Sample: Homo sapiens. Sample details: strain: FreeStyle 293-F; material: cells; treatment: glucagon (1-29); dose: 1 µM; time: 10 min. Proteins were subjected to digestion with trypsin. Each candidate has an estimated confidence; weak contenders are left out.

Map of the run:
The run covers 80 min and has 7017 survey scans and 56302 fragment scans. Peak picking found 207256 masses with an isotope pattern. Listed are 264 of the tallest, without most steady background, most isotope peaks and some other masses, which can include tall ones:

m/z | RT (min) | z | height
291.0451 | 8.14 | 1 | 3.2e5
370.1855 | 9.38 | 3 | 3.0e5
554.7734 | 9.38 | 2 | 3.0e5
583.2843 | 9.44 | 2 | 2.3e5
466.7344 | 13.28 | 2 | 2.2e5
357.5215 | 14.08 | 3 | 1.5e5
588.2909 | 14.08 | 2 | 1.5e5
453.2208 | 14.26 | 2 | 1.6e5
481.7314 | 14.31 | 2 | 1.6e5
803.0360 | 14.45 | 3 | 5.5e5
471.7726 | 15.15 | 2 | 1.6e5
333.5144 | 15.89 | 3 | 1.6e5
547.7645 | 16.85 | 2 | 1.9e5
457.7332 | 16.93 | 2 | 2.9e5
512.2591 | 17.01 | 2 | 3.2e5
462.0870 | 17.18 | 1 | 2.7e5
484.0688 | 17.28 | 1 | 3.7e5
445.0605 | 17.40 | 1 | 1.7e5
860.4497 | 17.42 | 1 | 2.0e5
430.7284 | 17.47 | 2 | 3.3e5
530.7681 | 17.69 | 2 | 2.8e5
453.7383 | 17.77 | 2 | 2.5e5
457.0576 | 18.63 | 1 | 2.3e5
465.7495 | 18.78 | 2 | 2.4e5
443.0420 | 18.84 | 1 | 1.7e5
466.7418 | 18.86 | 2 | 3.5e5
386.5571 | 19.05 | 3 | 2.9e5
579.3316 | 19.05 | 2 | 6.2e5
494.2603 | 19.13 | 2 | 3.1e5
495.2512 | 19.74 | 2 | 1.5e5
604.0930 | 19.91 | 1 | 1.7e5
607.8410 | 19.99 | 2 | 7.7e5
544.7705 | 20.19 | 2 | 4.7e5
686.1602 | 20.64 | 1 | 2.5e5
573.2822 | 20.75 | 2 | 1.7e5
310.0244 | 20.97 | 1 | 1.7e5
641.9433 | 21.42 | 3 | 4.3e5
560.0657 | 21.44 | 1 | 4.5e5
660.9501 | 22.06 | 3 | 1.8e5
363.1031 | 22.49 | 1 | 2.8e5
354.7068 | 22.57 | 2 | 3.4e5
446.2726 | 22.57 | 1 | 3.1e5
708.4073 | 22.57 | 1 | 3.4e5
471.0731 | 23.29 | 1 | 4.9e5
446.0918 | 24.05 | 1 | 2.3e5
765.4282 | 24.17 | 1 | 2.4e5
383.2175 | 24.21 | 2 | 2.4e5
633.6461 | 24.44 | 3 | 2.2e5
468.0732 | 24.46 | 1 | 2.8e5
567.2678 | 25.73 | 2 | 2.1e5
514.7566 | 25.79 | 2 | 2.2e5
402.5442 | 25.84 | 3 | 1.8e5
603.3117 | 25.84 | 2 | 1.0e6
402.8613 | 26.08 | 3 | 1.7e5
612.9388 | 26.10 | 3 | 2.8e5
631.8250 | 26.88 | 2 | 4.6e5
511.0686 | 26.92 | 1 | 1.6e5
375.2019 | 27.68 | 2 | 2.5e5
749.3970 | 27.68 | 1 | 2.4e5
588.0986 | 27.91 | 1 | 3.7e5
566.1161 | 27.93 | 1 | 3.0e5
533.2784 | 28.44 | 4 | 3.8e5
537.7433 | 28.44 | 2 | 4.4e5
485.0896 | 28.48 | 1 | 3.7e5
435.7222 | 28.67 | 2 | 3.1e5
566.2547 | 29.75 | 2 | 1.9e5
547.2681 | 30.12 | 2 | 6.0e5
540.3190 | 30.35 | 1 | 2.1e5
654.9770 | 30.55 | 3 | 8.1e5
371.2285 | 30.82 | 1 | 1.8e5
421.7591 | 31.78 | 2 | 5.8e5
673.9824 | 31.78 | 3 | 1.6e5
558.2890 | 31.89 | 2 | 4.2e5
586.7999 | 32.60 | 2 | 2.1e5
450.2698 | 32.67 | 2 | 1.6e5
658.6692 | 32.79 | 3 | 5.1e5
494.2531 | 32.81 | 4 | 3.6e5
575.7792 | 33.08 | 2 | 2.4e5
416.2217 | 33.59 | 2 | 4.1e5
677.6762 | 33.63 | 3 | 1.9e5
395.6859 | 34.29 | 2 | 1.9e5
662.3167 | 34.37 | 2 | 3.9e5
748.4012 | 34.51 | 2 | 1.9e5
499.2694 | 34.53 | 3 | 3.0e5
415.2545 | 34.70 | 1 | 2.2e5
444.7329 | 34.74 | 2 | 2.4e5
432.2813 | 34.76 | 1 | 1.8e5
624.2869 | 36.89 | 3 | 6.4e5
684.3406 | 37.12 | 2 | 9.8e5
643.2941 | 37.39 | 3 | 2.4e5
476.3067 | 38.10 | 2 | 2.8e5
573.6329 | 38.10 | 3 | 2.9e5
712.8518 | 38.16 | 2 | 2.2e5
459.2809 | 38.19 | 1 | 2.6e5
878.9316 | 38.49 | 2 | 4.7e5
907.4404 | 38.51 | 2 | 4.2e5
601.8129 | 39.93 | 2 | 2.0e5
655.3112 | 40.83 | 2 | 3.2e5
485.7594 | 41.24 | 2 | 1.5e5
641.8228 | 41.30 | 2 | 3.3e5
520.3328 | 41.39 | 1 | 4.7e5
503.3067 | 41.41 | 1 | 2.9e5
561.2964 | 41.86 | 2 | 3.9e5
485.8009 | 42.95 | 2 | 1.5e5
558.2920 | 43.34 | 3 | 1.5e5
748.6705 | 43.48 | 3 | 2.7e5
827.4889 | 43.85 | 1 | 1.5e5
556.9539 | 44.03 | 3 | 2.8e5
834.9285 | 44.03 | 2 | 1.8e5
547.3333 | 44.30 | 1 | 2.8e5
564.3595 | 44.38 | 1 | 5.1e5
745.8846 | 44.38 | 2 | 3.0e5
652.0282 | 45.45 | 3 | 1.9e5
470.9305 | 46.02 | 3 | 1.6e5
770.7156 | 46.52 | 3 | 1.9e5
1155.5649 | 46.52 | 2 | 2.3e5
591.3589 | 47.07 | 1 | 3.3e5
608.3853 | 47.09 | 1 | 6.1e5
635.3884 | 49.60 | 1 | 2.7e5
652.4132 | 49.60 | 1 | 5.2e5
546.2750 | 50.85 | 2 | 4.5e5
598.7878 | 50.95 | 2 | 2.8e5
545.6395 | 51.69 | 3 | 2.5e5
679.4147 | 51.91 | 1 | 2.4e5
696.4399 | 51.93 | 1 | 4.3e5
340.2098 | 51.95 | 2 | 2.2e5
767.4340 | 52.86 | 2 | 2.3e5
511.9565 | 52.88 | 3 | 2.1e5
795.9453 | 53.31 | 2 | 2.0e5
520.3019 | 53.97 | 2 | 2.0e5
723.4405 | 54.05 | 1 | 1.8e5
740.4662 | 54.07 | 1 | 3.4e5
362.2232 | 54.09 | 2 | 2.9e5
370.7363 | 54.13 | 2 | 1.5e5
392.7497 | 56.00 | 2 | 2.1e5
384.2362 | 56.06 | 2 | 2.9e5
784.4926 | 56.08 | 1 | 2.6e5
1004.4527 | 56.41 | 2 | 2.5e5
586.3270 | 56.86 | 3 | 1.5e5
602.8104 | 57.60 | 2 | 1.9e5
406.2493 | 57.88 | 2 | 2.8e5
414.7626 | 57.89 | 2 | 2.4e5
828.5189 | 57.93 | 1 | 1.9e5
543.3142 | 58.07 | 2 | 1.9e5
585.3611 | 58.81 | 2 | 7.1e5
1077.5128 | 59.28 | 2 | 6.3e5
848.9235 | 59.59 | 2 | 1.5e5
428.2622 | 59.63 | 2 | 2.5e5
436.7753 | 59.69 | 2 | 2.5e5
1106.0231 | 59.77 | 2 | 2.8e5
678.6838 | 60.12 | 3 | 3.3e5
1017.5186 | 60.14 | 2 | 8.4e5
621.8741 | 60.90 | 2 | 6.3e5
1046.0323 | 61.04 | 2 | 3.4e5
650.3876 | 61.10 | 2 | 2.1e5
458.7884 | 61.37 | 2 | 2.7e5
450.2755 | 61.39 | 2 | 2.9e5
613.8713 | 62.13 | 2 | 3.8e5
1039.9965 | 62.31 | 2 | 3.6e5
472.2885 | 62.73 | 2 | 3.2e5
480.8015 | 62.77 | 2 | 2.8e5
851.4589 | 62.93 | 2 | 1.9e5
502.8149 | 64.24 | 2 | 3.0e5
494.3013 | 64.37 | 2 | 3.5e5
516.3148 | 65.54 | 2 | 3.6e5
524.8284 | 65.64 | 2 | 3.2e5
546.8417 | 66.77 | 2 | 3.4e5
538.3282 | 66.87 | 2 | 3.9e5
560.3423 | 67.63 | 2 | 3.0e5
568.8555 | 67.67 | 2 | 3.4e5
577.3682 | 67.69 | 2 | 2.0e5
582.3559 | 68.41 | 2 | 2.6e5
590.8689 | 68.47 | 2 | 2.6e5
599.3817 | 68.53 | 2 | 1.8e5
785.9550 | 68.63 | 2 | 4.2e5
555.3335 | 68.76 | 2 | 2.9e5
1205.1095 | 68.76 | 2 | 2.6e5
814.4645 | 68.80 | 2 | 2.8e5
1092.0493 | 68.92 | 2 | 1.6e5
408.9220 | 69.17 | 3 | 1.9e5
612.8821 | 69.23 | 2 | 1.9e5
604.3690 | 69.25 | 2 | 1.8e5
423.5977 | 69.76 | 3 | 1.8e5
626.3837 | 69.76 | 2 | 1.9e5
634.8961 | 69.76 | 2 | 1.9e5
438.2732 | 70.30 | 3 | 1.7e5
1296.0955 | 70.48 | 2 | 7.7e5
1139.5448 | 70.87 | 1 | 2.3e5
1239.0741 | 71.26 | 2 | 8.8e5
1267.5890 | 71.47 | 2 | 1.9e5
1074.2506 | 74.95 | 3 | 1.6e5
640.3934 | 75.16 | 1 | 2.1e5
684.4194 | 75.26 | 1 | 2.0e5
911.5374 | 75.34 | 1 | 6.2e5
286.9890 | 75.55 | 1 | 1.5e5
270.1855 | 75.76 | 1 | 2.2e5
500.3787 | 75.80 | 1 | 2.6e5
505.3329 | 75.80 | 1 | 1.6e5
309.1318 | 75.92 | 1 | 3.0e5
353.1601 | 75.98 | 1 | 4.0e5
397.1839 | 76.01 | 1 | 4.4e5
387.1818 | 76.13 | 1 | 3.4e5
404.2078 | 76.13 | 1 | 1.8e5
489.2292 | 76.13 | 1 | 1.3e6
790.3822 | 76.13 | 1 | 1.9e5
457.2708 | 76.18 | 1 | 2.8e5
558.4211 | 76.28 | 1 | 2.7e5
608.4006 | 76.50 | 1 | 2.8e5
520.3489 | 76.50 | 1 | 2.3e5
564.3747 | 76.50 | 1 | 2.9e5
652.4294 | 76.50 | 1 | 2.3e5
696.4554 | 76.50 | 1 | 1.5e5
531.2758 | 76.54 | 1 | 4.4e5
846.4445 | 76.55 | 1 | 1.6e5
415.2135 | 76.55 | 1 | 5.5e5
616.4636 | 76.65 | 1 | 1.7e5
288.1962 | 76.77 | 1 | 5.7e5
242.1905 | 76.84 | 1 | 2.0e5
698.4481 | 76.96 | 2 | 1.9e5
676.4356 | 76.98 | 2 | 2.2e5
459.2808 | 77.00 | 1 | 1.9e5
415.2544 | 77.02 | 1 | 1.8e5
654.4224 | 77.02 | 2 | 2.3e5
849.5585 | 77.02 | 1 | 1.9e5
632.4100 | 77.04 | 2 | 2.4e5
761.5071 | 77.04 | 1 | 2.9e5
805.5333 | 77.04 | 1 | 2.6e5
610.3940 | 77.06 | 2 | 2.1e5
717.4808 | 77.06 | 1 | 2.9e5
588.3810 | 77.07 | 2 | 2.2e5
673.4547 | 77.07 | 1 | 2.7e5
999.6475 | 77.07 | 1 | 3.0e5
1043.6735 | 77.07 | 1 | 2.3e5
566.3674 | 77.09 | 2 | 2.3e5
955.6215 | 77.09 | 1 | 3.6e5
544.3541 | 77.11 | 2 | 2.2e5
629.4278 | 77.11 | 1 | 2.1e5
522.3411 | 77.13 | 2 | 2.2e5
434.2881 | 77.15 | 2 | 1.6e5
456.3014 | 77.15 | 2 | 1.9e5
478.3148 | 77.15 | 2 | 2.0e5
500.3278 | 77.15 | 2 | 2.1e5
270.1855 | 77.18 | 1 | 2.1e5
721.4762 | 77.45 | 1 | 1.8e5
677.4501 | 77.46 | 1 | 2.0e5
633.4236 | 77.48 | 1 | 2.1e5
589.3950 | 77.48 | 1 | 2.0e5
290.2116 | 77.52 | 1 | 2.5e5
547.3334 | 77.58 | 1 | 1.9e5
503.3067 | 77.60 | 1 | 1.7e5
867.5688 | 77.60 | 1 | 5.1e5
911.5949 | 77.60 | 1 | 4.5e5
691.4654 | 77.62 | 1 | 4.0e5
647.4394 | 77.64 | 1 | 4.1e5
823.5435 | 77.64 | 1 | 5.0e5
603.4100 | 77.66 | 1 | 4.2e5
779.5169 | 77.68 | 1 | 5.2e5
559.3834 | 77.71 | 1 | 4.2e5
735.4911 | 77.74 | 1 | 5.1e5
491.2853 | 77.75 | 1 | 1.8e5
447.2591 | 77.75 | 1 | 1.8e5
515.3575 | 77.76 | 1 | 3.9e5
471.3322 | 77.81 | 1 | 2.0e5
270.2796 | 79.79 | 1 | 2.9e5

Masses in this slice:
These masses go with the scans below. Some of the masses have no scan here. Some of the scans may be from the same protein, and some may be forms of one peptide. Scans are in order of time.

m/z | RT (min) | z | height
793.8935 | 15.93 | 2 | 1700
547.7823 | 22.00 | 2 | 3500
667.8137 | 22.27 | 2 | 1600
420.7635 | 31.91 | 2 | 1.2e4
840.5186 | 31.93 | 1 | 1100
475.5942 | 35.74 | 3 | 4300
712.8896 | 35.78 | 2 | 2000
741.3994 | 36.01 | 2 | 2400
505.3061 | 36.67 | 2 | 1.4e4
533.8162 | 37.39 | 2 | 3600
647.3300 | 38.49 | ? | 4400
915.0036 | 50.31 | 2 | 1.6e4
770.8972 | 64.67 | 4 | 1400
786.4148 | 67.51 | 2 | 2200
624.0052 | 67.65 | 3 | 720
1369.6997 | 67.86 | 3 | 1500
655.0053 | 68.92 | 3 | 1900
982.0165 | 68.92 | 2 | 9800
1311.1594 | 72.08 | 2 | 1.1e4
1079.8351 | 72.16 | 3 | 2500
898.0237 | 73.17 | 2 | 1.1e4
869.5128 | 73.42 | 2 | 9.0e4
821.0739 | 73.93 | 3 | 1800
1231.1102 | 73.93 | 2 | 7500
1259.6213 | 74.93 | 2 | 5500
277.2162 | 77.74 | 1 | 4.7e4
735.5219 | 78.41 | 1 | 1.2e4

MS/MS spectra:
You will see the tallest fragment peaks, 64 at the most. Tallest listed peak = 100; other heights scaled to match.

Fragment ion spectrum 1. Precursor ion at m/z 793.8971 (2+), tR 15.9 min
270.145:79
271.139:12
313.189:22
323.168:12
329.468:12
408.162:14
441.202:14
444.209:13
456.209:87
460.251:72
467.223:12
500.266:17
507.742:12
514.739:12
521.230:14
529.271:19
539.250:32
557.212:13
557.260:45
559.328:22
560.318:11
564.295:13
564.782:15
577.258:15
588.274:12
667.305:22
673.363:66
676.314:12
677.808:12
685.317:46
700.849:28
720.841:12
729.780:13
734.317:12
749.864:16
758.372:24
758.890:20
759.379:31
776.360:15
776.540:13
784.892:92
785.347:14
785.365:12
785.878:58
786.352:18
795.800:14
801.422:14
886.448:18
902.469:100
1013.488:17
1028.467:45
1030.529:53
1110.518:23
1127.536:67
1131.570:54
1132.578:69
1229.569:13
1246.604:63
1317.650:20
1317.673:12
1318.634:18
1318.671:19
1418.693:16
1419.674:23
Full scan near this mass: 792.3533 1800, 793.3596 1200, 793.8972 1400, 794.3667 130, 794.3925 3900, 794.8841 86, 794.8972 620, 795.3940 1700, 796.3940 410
Likeliest peptide: APTADTQTQNVNQAK
Reliability: near certain
Protein: Melanoma-associated antigen D1 (MAGED1, Q9Y5V3)
Annotation: {"270.145": "b3", "323.168": "b4-H2O", "456.209": "b5", "460.251": "y4", "539.250": "b6-H2O", "557.260": "b6", "559.328": "y5", "667.305": "b7-H2O", "673.363": "y6", "685.317": "b7", "700.849": "y13-H2O^2+", "749.864": "y14-NH3^2+", "758.372": "y14^2+", "784.892": "parent-H2O^2+", "801.422": "y7", "902.469": "y8", "1028.467": "b10", "1030.529": "y9", "1110.518": "b11-NH3", "1127.536": "b11", "1131.570": "y10", "1132.578": "y10 13C", "1229.569": "y11-NH3", "1246.604": "y11", "1317.650": "y12", "1418.693": "y13"}

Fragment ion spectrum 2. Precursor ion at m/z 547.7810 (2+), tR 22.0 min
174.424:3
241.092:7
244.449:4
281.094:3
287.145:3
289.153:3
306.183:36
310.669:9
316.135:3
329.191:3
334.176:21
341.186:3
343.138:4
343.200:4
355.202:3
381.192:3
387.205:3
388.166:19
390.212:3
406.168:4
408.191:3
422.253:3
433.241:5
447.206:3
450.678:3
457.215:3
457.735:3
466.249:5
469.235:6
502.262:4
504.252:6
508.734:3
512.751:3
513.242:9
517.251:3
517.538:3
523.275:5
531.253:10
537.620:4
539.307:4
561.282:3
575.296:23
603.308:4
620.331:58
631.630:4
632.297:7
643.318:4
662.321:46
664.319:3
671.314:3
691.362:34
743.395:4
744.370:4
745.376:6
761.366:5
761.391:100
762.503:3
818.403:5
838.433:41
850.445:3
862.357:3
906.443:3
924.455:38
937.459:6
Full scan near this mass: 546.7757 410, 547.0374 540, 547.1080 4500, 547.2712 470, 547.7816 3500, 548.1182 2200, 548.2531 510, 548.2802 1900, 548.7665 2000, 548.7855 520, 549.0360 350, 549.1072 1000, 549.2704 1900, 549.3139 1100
Likeliest peptide: [+57.0215]-IYVSANSGAR
Reliability: likely
Protein: Acetyl-CoA carboxylase 1 (ACACA, Q13085), if the peptide is right
Annotation: {"306.183": "a2", "334.176": "b2", "390.212": "y4", "433.241": "b3", "502.262": "b4-H2O", "504.252": "y5", "575.296": "y6", "662.321": "y7", "744.370": "y8-NH3", "761.391": "y8", "906.443": "y9-H2O", "924.455": "y9"}

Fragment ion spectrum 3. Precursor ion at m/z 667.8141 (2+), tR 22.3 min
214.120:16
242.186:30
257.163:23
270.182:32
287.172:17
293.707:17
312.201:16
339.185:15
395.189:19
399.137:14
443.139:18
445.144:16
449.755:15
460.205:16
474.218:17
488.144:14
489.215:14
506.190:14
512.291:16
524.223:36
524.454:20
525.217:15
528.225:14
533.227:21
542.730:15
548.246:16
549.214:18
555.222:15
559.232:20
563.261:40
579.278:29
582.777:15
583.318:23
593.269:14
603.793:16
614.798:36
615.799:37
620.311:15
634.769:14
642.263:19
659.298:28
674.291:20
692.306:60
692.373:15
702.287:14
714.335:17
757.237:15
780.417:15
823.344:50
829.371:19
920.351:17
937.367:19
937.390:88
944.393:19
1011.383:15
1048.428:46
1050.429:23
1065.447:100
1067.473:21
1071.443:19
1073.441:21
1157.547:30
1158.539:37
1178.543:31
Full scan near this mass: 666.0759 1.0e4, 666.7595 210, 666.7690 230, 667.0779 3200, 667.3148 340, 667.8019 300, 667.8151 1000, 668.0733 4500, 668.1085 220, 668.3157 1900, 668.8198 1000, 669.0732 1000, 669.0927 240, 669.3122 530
Likeliest peptide: [+57.0215]-VLQNMEQC[+57.0215]QK
Reliability: very likely
Protein: Protein SAAL1 (SAAL1, Q96ER3)
Annotation: {"242.186": "a2", "257.163": "y2-H2O", "270.182": "b2", "512.291": "b4", "524.223": "y8-H2O^2+", "533.227": "y8^2+", "563.261": "y4", "659.298": "parent-NH3^2+", "674.291": "y5-H2O", "692.306": "y5", "823.344": "y6", "920.351": "y7-NH3", "937.390": "y7", "1048.428": "y8-NH3", "1065.447": "y8", "1178.543": "y9"}

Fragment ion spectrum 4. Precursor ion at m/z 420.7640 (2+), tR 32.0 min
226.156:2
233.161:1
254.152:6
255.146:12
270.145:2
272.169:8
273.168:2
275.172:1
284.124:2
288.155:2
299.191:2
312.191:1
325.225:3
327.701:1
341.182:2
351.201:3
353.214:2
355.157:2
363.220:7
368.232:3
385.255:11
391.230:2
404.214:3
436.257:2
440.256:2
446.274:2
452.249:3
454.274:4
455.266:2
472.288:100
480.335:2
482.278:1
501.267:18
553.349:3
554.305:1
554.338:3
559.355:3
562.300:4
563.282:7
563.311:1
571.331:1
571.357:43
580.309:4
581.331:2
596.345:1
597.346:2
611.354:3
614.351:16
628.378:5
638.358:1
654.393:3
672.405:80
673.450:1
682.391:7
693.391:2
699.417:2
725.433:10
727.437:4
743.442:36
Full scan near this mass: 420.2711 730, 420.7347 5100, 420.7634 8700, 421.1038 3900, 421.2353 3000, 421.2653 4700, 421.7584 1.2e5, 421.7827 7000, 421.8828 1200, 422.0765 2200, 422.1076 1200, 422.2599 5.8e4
Likeliest peptide: IILPEGAK
Reliability: very likely
Annotation: {"275.172": "y3", "404.214": "y4", "501.267": "y5", "596.345": "y6-H2O", "614.351": "y6", "727.437": "y7"}

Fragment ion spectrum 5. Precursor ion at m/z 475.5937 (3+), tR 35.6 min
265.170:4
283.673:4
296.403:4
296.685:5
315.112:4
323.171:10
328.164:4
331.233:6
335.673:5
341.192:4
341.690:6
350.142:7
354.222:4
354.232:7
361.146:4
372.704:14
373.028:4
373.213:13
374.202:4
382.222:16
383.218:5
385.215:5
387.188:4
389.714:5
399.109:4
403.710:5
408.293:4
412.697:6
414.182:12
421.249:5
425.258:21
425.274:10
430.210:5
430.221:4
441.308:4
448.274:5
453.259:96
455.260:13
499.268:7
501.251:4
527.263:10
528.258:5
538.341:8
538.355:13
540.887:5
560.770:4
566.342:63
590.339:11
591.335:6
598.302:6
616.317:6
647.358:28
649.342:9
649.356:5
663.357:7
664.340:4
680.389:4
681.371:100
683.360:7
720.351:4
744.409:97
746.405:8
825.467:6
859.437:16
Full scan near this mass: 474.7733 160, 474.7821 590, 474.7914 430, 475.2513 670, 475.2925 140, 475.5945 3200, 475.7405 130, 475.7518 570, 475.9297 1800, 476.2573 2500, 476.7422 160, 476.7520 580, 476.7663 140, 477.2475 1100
Likeliest peptide: RPGAALDPGC[+57.0215]VLAK
Reliability: near certain
Protein: Acetyl-CoA carboxylase 1 (ACACA, Q13085)
Annotation: {"283.673": "b6^2+", "315.112": "int. PGC[+57.0215]", "331.233": "y3", "341.192": "b7^2+", "372.704": "y7^2+", "382.222": "b4", "389.714": "b8^2+", "414.182": "int. PGC[+57.0215]V", "430.210": "int. GC[+57.0215]VL", "430.221": "y8^2+", "453.259": "b5", "527.263": "int. PGC[+57.0215]VL", "566.342": "b6", "590.339": "y5", "598.302": "int. PGC[+57.0215]VLA", "647.358": "y6", "663.357": "b7-H2O", "664.340": "b7-NH3", "681.371": "b7", "744.409": "y7", "859.437": "y8"}

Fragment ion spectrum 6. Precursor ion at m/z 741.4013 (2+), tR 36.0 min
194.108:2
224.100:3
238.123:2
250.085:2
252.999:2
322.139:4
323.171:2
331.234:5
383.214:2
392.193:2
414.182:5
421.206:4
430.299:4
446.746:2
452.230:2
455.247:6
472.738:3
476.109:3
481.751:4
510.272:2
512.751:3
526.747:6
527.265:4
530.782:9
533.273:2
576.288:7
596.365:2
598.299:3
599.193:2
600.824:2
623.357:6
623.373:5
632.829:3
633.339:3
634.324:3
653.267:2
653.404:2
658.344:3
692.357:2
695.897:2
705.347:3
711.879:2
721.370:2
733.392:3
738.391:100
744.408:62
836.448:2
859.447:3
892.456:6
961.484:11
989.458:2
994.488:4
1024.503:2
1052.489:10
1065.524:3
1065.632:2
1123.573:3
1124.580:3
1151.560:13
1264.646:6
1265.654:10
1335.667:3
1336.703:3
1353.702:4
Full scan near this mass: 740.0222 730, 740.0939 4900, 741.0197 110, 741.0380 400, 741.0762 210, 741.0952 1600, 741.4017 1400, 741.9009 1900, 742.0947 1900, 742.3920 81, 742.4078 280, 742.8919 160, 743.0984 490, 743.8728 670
Likeliest peptide: [+57.0215]-RPGAALDPGC[+57.0215]VLAK
Reliability: toss-up
Protein: Acetyl-CoA carboxylase 1 (ACACA, Q13085), if the peptide is right
Annotation: {"331.234": "y3", "414.182": "int. PGC[+57.0215]V", "430.299": "y4", "510.272": "b5", "526.747": "b10^2+", "527.265": "int. PGC[+57.0215]VL", "576.288": "b11^2+", "598.299": "int. PGC[+57.0215]VLA", "623.357": "b6", "632.829": "b12^2+", "721.370": "b7-NH3", "738.391": "b7", "744.408": "y7", "859.447": "y8", "892.456": "b9", "1024.503": "a10", "1052.489": "b10", "1123.573": "a11", "1124.580": "a11 13C", "1151.560": "b11", "1264.646": "b12", "1335.667": "b13"}

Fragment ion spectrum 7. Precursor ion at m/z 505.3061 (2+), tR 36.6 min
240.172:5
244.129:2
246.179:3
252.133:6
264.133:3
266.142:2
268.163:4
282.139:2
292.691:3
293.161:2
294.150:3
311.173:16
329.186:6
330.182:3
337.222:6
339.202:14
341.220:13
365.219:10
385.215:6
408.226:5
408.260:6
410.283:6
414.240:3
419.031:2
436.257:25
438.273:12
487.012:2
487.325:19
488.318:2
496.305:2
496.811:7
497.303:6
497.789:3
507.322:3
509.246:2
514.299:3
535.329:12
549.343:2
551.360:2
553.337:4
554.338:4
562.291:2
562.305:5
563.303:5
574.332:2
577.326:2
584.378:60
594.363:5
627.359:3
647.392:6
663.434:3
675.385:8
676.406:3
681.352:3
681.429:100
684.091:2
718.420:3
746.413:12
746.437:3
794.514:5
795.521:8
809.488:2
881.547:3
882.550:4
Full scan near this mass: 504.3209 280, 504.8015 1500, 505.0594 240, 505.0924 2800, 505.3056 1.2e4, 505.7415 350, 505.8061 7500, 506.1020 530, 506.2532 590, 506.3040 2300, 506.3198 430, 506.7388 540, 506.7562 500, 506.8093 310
Likeliest peptide: QSLPPGLAVK
Reliability: near certain
Protein: Large ribosomal subunit protein eL38 (RPL38, P63173)
Annotation: {"246.179": "y2", "252.133": "int. PPG", "292.691": "y6^2+", "311.173": "b3-H2O", "329.186": "b3", "339.202": "int. PGLA", "341.220": "y7^2+", "365.219": "int. LPPG", "408.226": "b4-H2O", "436.257": "int. PPGLA", "438.273": "int. PGLAV", "487.325": "y5", "496.305": "parent-H2O^2+", "562.291": "b6-H2O", "584.378": "y6", "675.385": "b7-H2O", "681.429": "y7", "746.413": "b8-H2O", "794.514": "y8", "881.547": "y9"}

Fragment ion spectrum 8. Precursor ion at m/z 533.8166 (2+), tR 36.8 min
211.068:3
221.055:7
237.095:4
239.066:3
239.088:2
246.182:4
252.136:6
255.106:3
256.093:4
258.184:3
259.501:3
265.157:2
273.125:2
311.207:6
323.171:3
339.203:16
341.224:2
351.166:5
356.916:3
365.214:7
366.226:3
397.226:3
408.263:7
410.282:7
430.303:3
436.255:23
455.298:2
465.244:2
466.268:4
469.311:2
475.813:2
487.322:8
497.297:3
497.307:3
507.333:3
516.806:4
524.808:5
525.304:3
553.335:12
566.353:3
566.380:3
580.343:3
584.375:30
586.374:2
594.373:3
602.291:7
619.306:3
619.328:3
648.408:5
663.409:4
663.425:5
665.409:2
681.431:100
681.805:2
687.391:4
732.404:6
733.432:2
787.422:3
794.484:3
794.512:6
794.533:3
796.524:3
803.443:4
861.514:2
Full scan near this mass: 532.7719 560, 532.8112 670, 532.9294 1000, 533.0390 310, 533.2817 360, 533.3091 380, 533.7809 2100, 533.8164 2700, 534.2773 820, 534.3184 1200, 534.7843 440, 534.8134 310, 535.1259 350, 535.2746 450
Against scan 7, this peptide measures about 57.02 Da heavier. Recurring here: scan 7's y2, y5, y6, y7, y7^2+ and y8.
Likeliest peptide: [+57.0215]-QSLPPGLAVK
Reliability: likely
Protein: Large ribosomal subunit protein eL38 (RPL38, P63173), if the peptide is right
Annotation: {"246.182": "y2", "252.136": "int. PPG", "255.106": "b2-H2O", "256.093": "b2-NH3", "273.125": "b2", "339.203": "int. PGLA", "341.224": "y7^2+", "430.303": "y4", "436.255": "int. PPGLA", "465.244": "b4-H2O", "487.322": "y5", "524.808": "parent-H2O^2+", "525.304": "parent-NH3^2+", "584.375": "y6", "619.328": "b6-H2O", "681.431": "y7", "732.404": "b7-H2O", "794.512": "y8", "803.443": "b8-H2O"}

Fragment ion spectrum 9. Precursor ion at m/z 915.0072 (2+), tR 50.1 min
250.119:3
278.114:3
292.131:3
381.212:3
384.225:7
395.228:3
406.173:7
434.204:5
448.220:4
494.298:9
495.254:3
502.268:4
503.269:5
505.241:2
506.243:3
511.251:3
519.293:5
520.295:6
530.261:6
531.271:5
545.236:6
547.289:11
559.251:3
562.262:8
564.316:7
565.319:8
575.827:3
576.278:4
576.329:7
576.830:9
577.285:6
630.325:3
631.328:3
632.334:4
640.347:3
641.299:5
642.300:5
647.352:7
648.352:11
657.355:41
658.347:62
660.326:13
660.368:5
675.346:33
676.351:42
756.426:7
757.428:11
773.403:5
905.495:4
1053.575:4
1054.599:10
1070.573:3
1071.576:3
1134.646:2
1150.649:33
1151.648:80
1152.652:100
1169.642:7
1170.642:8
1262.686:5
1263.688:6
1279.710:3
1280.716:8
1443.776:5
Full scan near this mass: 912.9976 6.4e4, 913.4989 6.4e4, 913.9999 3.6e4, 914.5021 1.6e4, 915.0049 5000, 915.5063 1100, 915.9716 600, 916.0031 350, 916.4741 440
Likeliest peptide: no reliable match

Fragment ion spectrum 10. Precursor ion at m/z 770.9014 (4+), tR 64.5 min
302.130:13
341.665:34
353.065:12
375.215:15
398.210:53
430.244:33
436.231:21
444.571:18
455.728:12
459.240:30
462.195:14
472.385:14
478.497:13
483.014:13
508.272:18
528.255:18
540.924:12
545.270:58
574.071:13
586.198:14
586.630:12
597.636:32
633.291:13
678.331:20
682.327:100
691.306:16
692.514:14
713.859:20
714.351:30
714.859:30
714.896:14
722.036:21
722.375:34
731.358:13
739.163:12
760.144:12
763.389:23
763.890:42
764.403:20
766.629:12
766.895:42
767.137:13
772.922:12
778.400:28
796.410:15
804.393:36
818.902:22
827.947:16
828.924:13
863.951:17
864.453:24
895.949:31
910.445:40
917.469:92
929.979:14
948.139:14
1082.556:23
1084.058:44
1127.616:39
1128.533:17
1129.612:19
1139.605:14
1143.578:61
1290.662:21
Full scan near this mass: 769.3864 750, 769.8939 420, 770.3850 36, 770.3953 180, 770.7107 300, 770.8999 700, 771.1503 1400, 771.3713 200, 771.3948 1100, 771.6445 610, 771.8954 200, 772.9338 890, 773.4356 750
Likeliest peptide: EREEFLIPIYHQVAVQFADLHDTPGR
Reliability: near certain
Protein: Acetyl-CoA carboxylase 1 (ACACA, Q13085)
Annotation: {"341.665": "y6^2+", "398.210": "y7^2+", "430.244": "y4", "436.231": "int. HQVA", "455.728": "y8^2+", "459.240": "b7^2+", "462.195": "int. QFAD", "528.255": "int. YHQV", "545.270": "y5", "597.636": "y16^3+", "678.331": "y12^2+", "682.327": "y6", "691.306": "b5", "713.859": "y13^2+", "722.036": "y19^3+", "722.375": "y19^3+ 13C", "763.389": "y14^2+", "763.890": "y14^2+ 13C", "766.629": "parent-NH3^4+", "778.400": "b12^2+", "804.393": "b6", "818.902": "y15-NH3^2+", "827.947": "b13^2+", "895.949": "y16^2+", "910.445": "y8", "917.469": "b7", "1082.556": "y19^2+", "1127.616": "b9", "1128.533": "y10", "1143.578": "b19^2+", "1290.662": "b10"}

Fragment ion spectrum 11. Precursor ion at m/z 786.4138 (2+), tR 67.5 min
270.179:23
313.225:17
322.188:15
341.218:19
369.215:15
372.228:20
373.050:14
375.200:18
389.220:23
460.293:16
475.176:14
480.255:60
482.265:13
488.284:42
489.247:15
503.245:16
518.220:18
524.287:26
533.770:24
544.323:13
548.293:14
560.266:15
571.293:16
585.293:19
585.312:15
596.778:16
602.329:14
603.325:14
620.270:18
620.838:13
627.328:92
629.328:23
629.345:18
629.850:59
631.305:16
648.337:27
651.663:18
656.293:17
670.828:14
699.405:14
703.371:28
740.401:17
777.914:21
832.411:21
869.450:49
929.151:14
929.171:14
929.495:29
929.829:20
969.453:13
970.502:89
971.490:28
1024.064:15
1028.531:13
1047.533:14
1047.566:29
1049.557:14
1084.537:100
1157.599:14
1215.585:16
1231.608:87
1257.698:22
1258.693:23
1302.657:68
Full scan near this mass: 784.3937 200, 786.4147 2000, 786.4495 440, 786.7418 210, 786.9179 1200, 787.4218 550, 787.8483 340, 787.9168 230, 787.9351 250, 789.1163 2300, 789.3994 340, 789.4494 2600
Likeliest peptide: VGIAFNTEIFGTFR
Reliability: near certain
Protein: Probable helicase with zinc finger domain (HELZ, P42694)
Annotation: {"270.179": "b3", "313.225": "a4", "322.188": "y2", "341.218": "b4", "389.220": "int. GIAF", "460.293": "a5", "480.255": "y4", "488.284": "b5", "533.770": "y9-H2O^2+", "585.312": "b6-NH3", "602.329": "b6", "627.328": "y5", "703.371": "b7", "740.401": "y6", "777.914": "parent-NH3^2+", "832.411": "b8", "869.450": "y7", "970.502": "y8", "1084.537": "y9", "1231.608": "y10", "1302.657": "y11"}

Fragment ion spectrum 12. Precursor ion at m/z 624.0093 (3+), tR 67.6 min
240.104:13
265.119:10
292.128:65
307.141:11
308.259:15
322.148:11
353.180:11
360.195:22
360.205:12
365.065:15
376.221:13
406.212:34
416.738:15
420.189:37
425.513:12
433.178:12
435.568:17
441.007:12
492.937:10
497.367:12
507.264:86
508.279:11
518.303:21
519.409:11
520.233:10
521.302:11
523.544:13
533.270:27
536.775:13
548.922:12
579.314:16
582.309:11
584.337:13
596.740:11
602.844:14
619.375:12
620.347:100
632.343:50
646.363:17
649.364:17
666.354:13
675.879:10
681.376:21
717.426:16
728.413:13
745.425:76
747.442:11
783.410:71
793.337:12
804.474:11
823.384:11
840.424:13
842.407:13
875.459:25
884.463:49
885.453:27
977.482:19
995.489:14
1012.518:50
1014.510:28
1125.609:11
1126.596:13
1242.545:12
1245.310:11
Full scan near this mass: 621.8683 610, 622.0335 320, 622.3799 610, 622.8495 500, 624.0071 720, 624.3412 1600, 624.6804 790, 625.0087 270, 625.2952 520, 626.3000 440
Likeliest peptide: VIYQQIIQTYLTVC[+57.0215]K
Reliability: near certain
Protein: Condensin-2 complex subunit G2 (NCAPG2, Q86XI2)
Annotation: {"265.119": "int. TY", "292.128": "int. YQ", "307.141": "y2", "376.221": "b3", "406.212": "y3", "420.189": "int. YQQ", "507.264": "y4", "620.347": "y5", "632.343": "b5", "745.425": "b6", "783.410": "y6", "884.463": "y7", "995.489": "y8-NH3", "1012.518": "y8", "1125.609": "y9"}

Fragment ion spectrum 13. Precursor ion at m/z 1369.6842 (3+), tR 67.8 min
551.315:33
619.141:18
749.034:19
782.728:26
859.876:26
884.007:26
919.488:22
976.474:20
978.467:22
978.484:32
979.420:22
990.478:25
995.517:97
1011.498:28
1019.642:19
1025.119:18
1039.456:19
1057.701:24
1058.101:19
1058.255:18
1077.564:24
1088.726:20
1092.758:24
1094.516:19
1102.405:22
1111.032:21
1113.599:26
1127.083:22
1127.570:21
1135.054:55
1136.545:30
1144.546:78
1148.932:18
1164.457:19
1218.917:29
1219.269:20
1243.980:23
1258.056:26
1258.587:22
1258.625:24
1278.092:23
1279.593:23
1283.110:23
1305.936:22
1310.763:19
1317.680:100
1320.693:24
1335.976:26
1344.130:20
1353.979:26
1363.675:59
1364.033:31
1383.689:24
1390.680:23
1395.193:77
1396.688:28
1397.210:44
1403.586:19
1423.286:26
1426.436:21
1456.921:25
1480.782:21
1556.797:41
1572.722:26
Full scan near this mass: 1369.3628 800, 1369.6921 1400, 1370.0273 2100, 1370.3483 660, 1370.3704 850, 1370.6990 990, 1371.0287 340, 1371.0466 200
Likeliest peptide: SAPVPVTTQNPPGAPPNVLWQTPLAWQNPSGWQNQTAR picked at isotope +1
Reliability: long shot
Protein: Melanoma-associated antigen D1 (MAGED1, Q9Y5V3), if the peptide is right
Annotation: {"551.315": "b6", "978.484": "b10-NH3", "995.517": "b10", "1135.054": "y19^2+", "1144.546": "y10", "1258.587": "y11", "1317.680": "b14", "1363.675": "parent-NH3^3+", "1395.193": "y24^2+", "1572.722": "y13"}

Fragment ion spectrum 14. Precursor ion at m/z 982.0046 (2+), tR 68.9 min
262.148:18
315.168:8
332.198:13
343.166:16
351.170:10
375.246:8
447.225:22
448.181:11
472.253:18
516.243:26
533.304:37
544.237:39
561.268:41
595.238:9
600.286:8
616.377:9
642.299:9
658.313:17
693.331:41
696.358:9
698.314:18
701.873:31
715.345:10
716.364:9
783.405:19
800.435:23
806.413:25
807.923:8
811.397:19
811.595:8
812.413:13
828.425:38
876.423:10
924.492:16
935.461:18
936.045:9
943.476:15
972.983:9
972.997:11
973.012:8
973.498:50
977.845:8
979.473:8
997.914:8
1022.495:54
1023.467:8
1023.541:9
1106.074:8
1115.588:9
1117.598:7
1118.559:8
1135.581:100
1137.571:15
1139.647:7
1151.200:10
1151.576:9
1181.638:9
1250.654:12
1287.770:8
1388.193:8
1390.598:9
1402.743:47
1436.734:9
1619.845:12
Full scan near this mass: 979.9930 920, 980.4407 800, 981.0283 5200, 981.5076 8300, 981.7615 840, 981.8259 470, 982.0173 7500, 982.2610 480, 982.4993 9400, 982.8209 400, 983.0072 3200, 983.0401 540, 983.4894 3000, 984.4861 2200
Likeliest peptide: AFLDNPGILSELC[+57.0215]GTLSR
Reliability: near certain
Protein: Armadillo repeat-containing protein 6 (ARMC6, Q6NXE6)
Annotation: {"262.148": "y2", "332.198": "b3", "447.225": "b4", "533.304": "y5", "544.237": "b5-NH3", "561.268": "b5", "658.313": "b6", "693.331": "y6", "698.314": "b7-NH3", "701.873": "y13^2+", "715.345": "b7", "800.435": "a8", "806.413": "y7", "811.397": "b8-NH3", "828.425": "b8", "924.492": "b9-NH3", "935.461": "y8", "972.997": "parent-H2O^2+", "973.498": "parent-NH3^2+", "1022.495": "y9", "1118.559": "y10-NH3", "1135.581": "y10", "1402.743": "y13"}

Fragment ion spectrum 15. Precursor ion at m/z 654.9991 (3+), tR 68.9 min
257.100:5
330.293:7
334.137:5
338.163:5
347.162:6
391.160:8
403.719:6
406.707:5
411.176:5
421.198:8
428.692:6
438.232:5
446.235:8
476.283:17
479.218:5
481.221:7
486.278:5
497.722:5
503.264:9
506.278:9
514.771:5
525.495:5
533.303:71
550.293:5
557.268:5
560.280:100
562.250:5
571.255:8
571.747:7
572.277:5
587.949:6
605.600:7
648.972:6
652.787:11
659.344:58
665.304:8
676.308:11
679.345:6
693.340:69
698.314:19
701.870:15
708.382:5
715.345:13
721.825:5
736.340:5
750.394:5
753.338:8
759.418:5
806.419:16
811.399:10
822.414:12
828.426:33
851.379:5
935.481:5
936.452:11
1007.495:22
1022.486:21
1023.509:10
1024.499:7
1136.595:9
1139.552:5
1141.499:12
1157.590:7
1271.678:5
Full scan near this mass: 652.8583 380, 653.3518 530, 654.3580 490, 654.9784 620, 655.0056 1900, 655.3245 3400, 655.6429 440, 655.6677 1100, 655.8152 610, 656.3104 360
The same neutral mass as scan 14, at another charge and at about the same time. Recurring here: that scan's b7, b8, y5, y6, y7, y9 and y13^2+.
Likeliest peptide: AFLDNPGILSELC[+57.0215]GTLSR
Reliability: very likely
Protein: Armadillo repeat-containing protein 6 (ARMC6, Q6NXE6)
Annotation: {"338.163": "y6-H2O^2+", "403.719": "y7^2+", "476.283": "y4", "533.303": "y5", "676.308": "y6-NH3", "693.340": "y6", "698.314": "b7-NH3", "701.870": "y13^2+", "715.345": "b7", "750.394": "y14-NH3^2+", "806.419": "y7", "811.399": "b8-NH3", "828.426": "b8", "1022.486": "y9", "1139.552": "b11-H2O", "1157.590": "b11"}

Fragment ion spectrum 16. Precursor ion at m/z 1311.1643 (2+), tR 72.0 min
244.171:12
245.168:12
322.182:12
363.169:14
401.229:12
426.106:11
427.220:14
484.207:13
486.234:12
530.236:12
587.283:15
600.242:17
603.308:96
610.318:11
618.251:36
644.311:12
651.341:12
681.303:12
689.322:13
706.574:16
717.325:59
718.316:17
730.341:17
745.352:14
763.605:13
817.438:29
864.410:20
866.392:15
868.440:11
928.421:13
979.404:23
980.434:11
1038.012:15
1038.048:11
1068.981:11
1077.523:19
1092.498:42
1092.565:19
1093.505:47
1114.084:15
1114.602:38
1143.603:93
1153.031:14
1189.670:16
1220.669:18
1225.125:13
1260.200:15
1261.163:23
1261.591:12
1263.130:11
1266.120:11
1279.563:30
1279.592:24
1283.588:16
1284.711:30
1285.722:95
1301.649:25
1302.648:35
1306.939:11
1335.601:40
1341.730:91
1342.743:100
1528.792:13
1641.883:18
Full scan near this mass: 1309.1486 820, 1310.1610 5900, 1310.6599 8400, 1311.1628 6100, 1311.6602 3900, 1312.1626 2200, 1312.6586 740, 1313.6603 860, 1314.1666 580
Likeliest peptide: unidentified

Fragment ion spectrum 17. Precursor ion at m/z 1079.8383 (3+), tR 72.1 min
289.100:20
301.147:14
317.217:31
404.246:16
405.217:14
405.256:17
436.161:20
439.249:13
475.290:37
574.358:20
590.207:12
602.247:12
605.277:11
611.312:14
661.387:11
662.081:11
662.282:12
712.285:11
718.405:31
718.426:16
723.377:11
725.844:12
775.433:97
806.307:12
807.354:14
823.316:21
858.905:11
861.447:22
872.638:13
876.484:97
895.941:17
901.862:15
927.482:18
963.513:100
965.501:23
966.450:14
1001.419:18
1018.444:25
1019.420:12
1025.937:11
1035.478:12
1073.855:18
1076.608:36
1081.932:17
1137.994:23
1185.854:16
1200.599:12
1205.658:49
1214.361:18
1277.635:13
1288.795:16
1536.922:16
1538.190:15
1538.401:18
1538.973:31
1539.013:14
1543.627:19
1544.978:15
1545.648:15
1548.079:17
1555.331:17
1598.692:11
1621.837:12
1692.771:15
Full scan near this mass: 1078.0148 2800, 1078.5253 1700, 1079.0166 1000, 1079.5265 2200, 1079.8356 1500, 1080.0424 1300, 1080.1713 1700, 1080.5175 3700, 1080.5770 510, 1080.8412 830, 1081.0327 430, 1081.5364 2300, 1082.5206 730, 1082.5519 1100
Likeliest peptide: FNVGEDC[+57.0215]PVFDGLFEFC[+57.0215]QLSTGGSVASAVK
Reliability: very likely
Protein: Histone deacetylase 1 (HDAC1, Q13547)
Annotation: {"317.217": "y3", "404.246": "y4", "475.290": "y5", "574.358": "y6", "661.387": "y7", "662.282": "b6", "718.405": "y8", "775.433": "y9", "876.484": "y10", "963.513": "y11", "1001.419": "b9-NH3", "1018.444": "b9", "1076.608": "y12"}

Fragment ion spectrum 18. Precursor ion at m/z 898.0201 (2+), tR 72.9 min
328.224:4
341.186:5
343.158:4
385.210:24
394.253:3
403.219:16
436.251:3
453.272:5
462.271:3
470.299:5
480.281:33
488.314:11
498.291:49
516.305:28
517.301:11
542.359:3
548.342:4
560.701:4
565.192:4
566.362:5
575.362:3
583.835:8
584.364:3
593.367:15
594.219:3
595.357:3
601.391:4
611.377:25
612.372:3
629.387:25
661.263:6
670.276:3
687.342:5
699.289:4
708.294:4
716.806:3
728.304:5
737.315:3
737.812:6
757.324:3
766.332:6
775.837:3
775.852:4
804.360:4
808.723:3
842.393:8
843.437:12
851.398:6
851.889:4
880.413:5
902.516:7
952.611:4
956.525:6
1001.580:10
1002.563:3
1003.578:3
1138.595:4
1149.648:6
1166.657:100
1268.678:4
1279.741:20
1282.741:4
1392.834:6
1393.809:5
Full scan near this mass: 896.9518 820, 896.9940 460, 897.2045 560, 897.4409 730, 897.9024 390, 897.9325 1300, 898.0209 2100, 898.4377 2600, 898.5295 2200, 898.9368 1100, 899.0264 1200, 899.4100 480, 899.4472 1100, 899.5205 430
Likeliest peptide: unknown

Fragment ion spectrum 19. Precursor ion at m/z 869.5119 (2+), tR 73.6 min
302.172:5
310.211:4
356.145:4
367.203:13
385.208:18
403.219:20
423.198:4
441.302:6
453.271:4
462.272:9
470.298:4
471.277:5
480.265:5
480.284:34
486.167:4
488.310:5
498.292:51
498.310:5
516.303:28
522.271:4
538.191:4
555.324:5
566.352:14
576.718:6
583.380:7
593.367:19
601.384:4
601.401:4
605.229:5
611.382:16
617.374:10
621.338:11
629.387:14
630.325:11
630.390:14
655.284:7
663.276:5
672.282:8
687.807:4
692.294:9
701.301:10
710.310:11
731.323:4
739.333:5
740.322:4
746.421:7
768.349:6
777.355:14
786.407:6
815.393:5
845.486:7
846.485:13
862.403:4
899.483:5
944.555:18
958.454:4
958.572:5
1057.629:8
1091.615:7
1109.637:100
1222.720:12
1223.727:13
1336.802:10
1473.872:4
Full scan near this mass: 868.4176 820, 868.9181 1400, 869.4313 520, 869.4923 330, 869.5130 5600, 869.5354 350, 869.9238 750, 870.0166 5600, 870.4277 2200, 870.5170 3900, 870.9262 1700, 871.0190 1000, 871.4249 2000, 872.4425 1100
Likeliest peptide: VSGLRGPLLESLGGRAR
Reliability: toss-up
Protein: Striated muscle preferentially expressed protein kinase (SPEG, Q15772), if the peptide is right
Annotation: {"453.271": "int. PLLE", "516.303": "y5", "555.324": "b11^2+", "629.387": "y6", "1109.637": "b11", "1222.720": "b12", "1223.727": "b12 13C"}

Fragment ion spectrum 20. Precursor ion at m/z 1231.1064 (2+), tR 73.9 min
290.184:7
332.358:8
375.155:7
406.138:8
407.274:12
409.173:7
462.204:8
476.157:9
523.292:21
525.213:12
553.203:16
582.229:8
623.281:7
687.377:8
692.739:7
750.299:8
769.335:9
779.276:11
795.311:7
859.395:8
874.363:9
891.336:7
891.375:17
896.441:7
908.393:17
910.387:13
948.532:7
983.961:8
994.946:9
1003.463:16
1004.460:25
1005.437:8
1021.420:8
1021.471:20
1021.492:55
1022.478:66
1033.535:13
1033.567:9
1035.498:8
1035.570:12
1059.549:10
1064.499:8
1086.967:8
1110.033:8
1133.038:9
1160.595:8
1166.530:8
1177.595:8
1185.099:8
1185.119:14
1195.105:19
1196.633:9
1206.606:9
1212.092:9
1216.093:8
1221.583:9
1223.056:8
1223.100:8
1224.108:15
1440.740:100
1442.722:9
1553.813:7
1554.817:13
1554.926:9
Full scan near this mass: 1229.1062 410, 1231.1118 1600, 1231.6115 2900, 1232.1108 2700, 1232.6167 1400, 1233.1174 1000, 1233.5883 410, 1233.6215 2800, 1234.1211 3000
Likeliest peptide: C[+57.0215]SSAFQNLLPFYSPVVEDFIK
Reliability: very likely
Protein: Protein SAAL1 (SAAL1, Q96ER3)
Annotation: {"406.138": "b4", "525.213": "a5", "553.203": "b5", "795.311": "b7", "891.375": "b8-NH3", "908.393": "b8", "1003.463": "b9-H2O", "1004.460": "b9-NH3", "1021.471": "b9", "1033.567": "y9", "1196.633": "y10", "1440.740": "y12", "1553.813": "y13", "1554.817": "y13 13C"}

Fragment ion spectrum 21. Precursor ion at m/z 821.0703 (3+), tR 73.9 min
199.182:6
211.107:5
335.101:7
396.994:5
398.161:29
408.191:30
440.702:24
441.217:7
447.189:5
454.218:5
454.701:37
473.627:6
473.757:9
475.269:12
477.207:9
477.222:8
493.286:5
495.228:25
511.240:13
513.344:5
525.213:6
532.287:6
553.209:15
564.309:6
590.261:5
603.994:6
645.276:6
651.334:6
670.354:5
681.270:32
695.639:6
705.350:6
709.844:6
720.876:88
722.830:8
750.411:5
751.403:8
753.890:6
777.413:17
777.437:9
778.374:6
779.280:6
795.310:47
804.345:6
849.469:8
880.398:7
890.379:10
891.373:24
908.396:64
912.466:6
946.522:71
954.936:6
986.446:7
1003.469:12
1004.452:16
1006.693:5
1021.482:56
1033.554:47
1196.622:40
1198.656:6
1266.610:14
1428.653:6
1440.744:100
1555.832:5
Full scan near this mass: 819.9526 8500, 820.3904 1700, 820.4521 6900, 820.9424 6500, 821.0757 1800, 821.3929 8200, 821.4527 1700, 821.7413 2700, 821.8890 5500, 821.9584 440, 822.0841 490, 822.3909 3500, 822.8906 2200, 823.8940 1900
The same neutral mass as scan 20, in a different charge state and at about the same time. The peaks in common include that scan's b5, b7, b8, b9, y9, y10 and y12.
Likeliest peptide: C[+57.0215]SSAFQNLLPFYSPVVEDFIK
Reliability: near certain
Protein: Protein SAAL1 (SAAL1, Q96ER3)
Annotation: {"335.101": "b3", "408.191": "int. PFY", "473.757": "y8^2+", "495.228": "int. PFYS", "525.213": "a5", "553.209": "b5", "651.334": "y5", "681.270": "b6", "720.876": "y12^2+", "750.411": "y6", "777.413": "y13^2+", "795.310": "b7", "849.469": "y7", "880.398": "a8", "890.379": "b8-H2O", "891.373": "b8-NH3", "908.396": "b8", "946.522": "y8", "1003.469": "b9-H2O", "1004.452": "b9-NH3", "1021.482": "b9", "1033.554": "y9", "1196.622": "y10", "1428.653": "b12", "1440.744": "y12"}

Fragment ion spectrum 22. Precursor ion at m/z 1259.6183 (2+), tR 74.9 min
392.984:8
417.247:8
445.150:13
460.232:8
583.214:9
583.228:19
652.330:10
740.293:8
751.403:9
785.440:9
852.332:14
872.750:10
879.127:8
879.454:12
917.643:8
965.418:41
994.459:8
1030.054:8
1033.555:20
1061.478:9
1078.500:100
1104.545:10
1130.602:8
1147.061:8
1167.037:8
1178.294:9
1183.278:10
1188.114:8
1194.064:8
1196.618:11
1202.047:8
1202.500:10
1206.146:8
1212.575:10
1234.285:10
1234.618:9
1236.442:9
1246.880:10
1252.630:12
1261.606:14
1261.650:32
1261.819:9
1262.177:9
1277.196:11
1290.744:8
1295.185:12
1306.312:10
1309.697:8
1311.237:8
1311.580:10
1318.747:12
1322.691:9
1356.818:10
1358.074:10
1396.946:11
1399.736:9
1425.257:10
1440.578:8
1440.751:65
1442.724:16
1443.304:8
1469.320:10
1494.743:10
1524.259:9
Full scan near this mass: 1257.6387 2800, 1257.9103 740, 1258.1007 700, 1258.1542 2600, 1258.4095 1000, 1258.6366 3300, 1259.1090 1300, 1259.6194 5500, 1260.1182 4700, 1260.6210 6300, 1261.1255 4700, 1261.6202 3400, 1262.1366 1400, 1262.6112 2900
Likeliest peptide: [+57.0215]-C[+57.0215]SSAFQNLLPFYSPVVEDFIK
Reliability: long shot
Protein: Protein SAAL1 (SAAL1, Q96ER3), if the peptide is right
Annotation: {"445.150": "b4-H2O", "852.332": "b7", "965.418": "b8", "1033.555": "y9", "1061.478": "b9-NH3", "1078.500": "b9", "1196.618": "y10", "1440.751": "y12"}

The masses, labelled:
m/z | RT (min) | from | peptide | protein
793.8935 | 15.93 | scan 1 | APTADTQTQNVNQAK | MAGED1
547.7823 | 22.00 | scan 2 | [+57.0215]-IYVSANSGAR (uncertain) | ACACA, if the peptide is right
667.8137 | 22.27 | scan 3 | [+57.0215]-VLQNMEQC[+57.0215]QK | SAAL1
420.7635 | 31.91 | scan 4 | IILPEGAK | -
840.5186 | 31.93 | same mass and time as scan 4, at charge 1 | IILPEGAK | -
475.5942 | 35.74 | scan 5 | RPGAALDPGC[+57.0215]VLAK | ACACA
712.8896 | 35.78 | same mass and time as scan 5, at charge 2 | RPGAALDPGC[+57.0215]VLAK | ACACA
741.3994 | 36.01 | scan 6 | [+57.0215]-RPGAALDPGC[+57.0215]VLAK (only a guess) | ACACA, if the peptide is right
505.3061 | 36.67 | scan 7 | QSLPPGLAVK | RPL38
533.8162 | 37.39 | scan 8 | [+57.0215]-QSLPPGLAVK (uncertain) | RPL38, if the peptide is right
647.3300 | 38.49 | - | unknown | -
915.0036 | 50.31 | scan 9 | unknown | -
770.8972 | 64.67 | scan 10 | EREEFLIPIYHQVAVQFADLHDTPGR | ACACA
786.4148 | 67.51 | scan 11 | VGIAFNTEIFGTFR | HELZ
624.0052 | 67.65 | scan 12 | VIYQQIIQTYLTVC[+57.0215]K | NCAPG2
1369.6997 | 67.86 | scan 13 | SAPVPVTTQNPPGAPPNVLWQTPLAWQNPSGWQNQTAR picked at isotope +1 (only a guess) | MAGED1, if the peptide is right
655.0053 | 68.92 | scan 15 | AFLDNPGILSELC[+57.0215]GTLSR | ARMC6
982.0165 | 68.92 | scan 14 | AFLDNPGILSELC[+57.0215]GTLSR | ARMC6
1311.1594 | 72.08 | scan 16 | unknown | -
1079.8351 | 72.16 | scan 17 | FNVGEDC[+57.0215]PVFDGLFEFC[+57.0215]QLSTGGSVASAVK | HDAC1
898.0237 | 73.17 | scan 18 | unknown | -
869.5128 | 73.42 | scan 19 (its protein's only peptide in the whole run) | VSGLRGPLLESLGGRAR (uncertain) | SPEG, if the peptide is right (rests on one peptide)
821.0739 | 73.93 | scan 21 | C[+57.0215]SSAFQNLLPFYSPVVEDFIK | SAAL1
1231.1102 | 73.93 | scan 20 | C[+57.0215]SSAFQNLLPFYSPVVEDFIK | SAAL1
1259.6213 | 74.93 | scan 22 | [+57.0215]-C[+57.0215]SSAFQNLLPFYSPVVEDFIK (only a guess) | SAAL1, if the peptide is right
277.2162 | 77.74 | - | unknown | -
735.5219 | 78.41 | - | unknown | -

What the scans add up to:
- Scans 3, 20 and 21: 2 peptides of Protein SAAL1 (SAAL1, Q96ER3). These scans cover residues 359-368 and 430-450 of its 474 residues. Scan 22 may belong here too.
- Scans 5 and 10: 2 peptides of Acetyl-CoA carboxylase 1 (ACACA, Q13085). These scans cover residues 804-817 and 2170-2195 of its 2346 residues. Scans 2 and 6 may belong here too.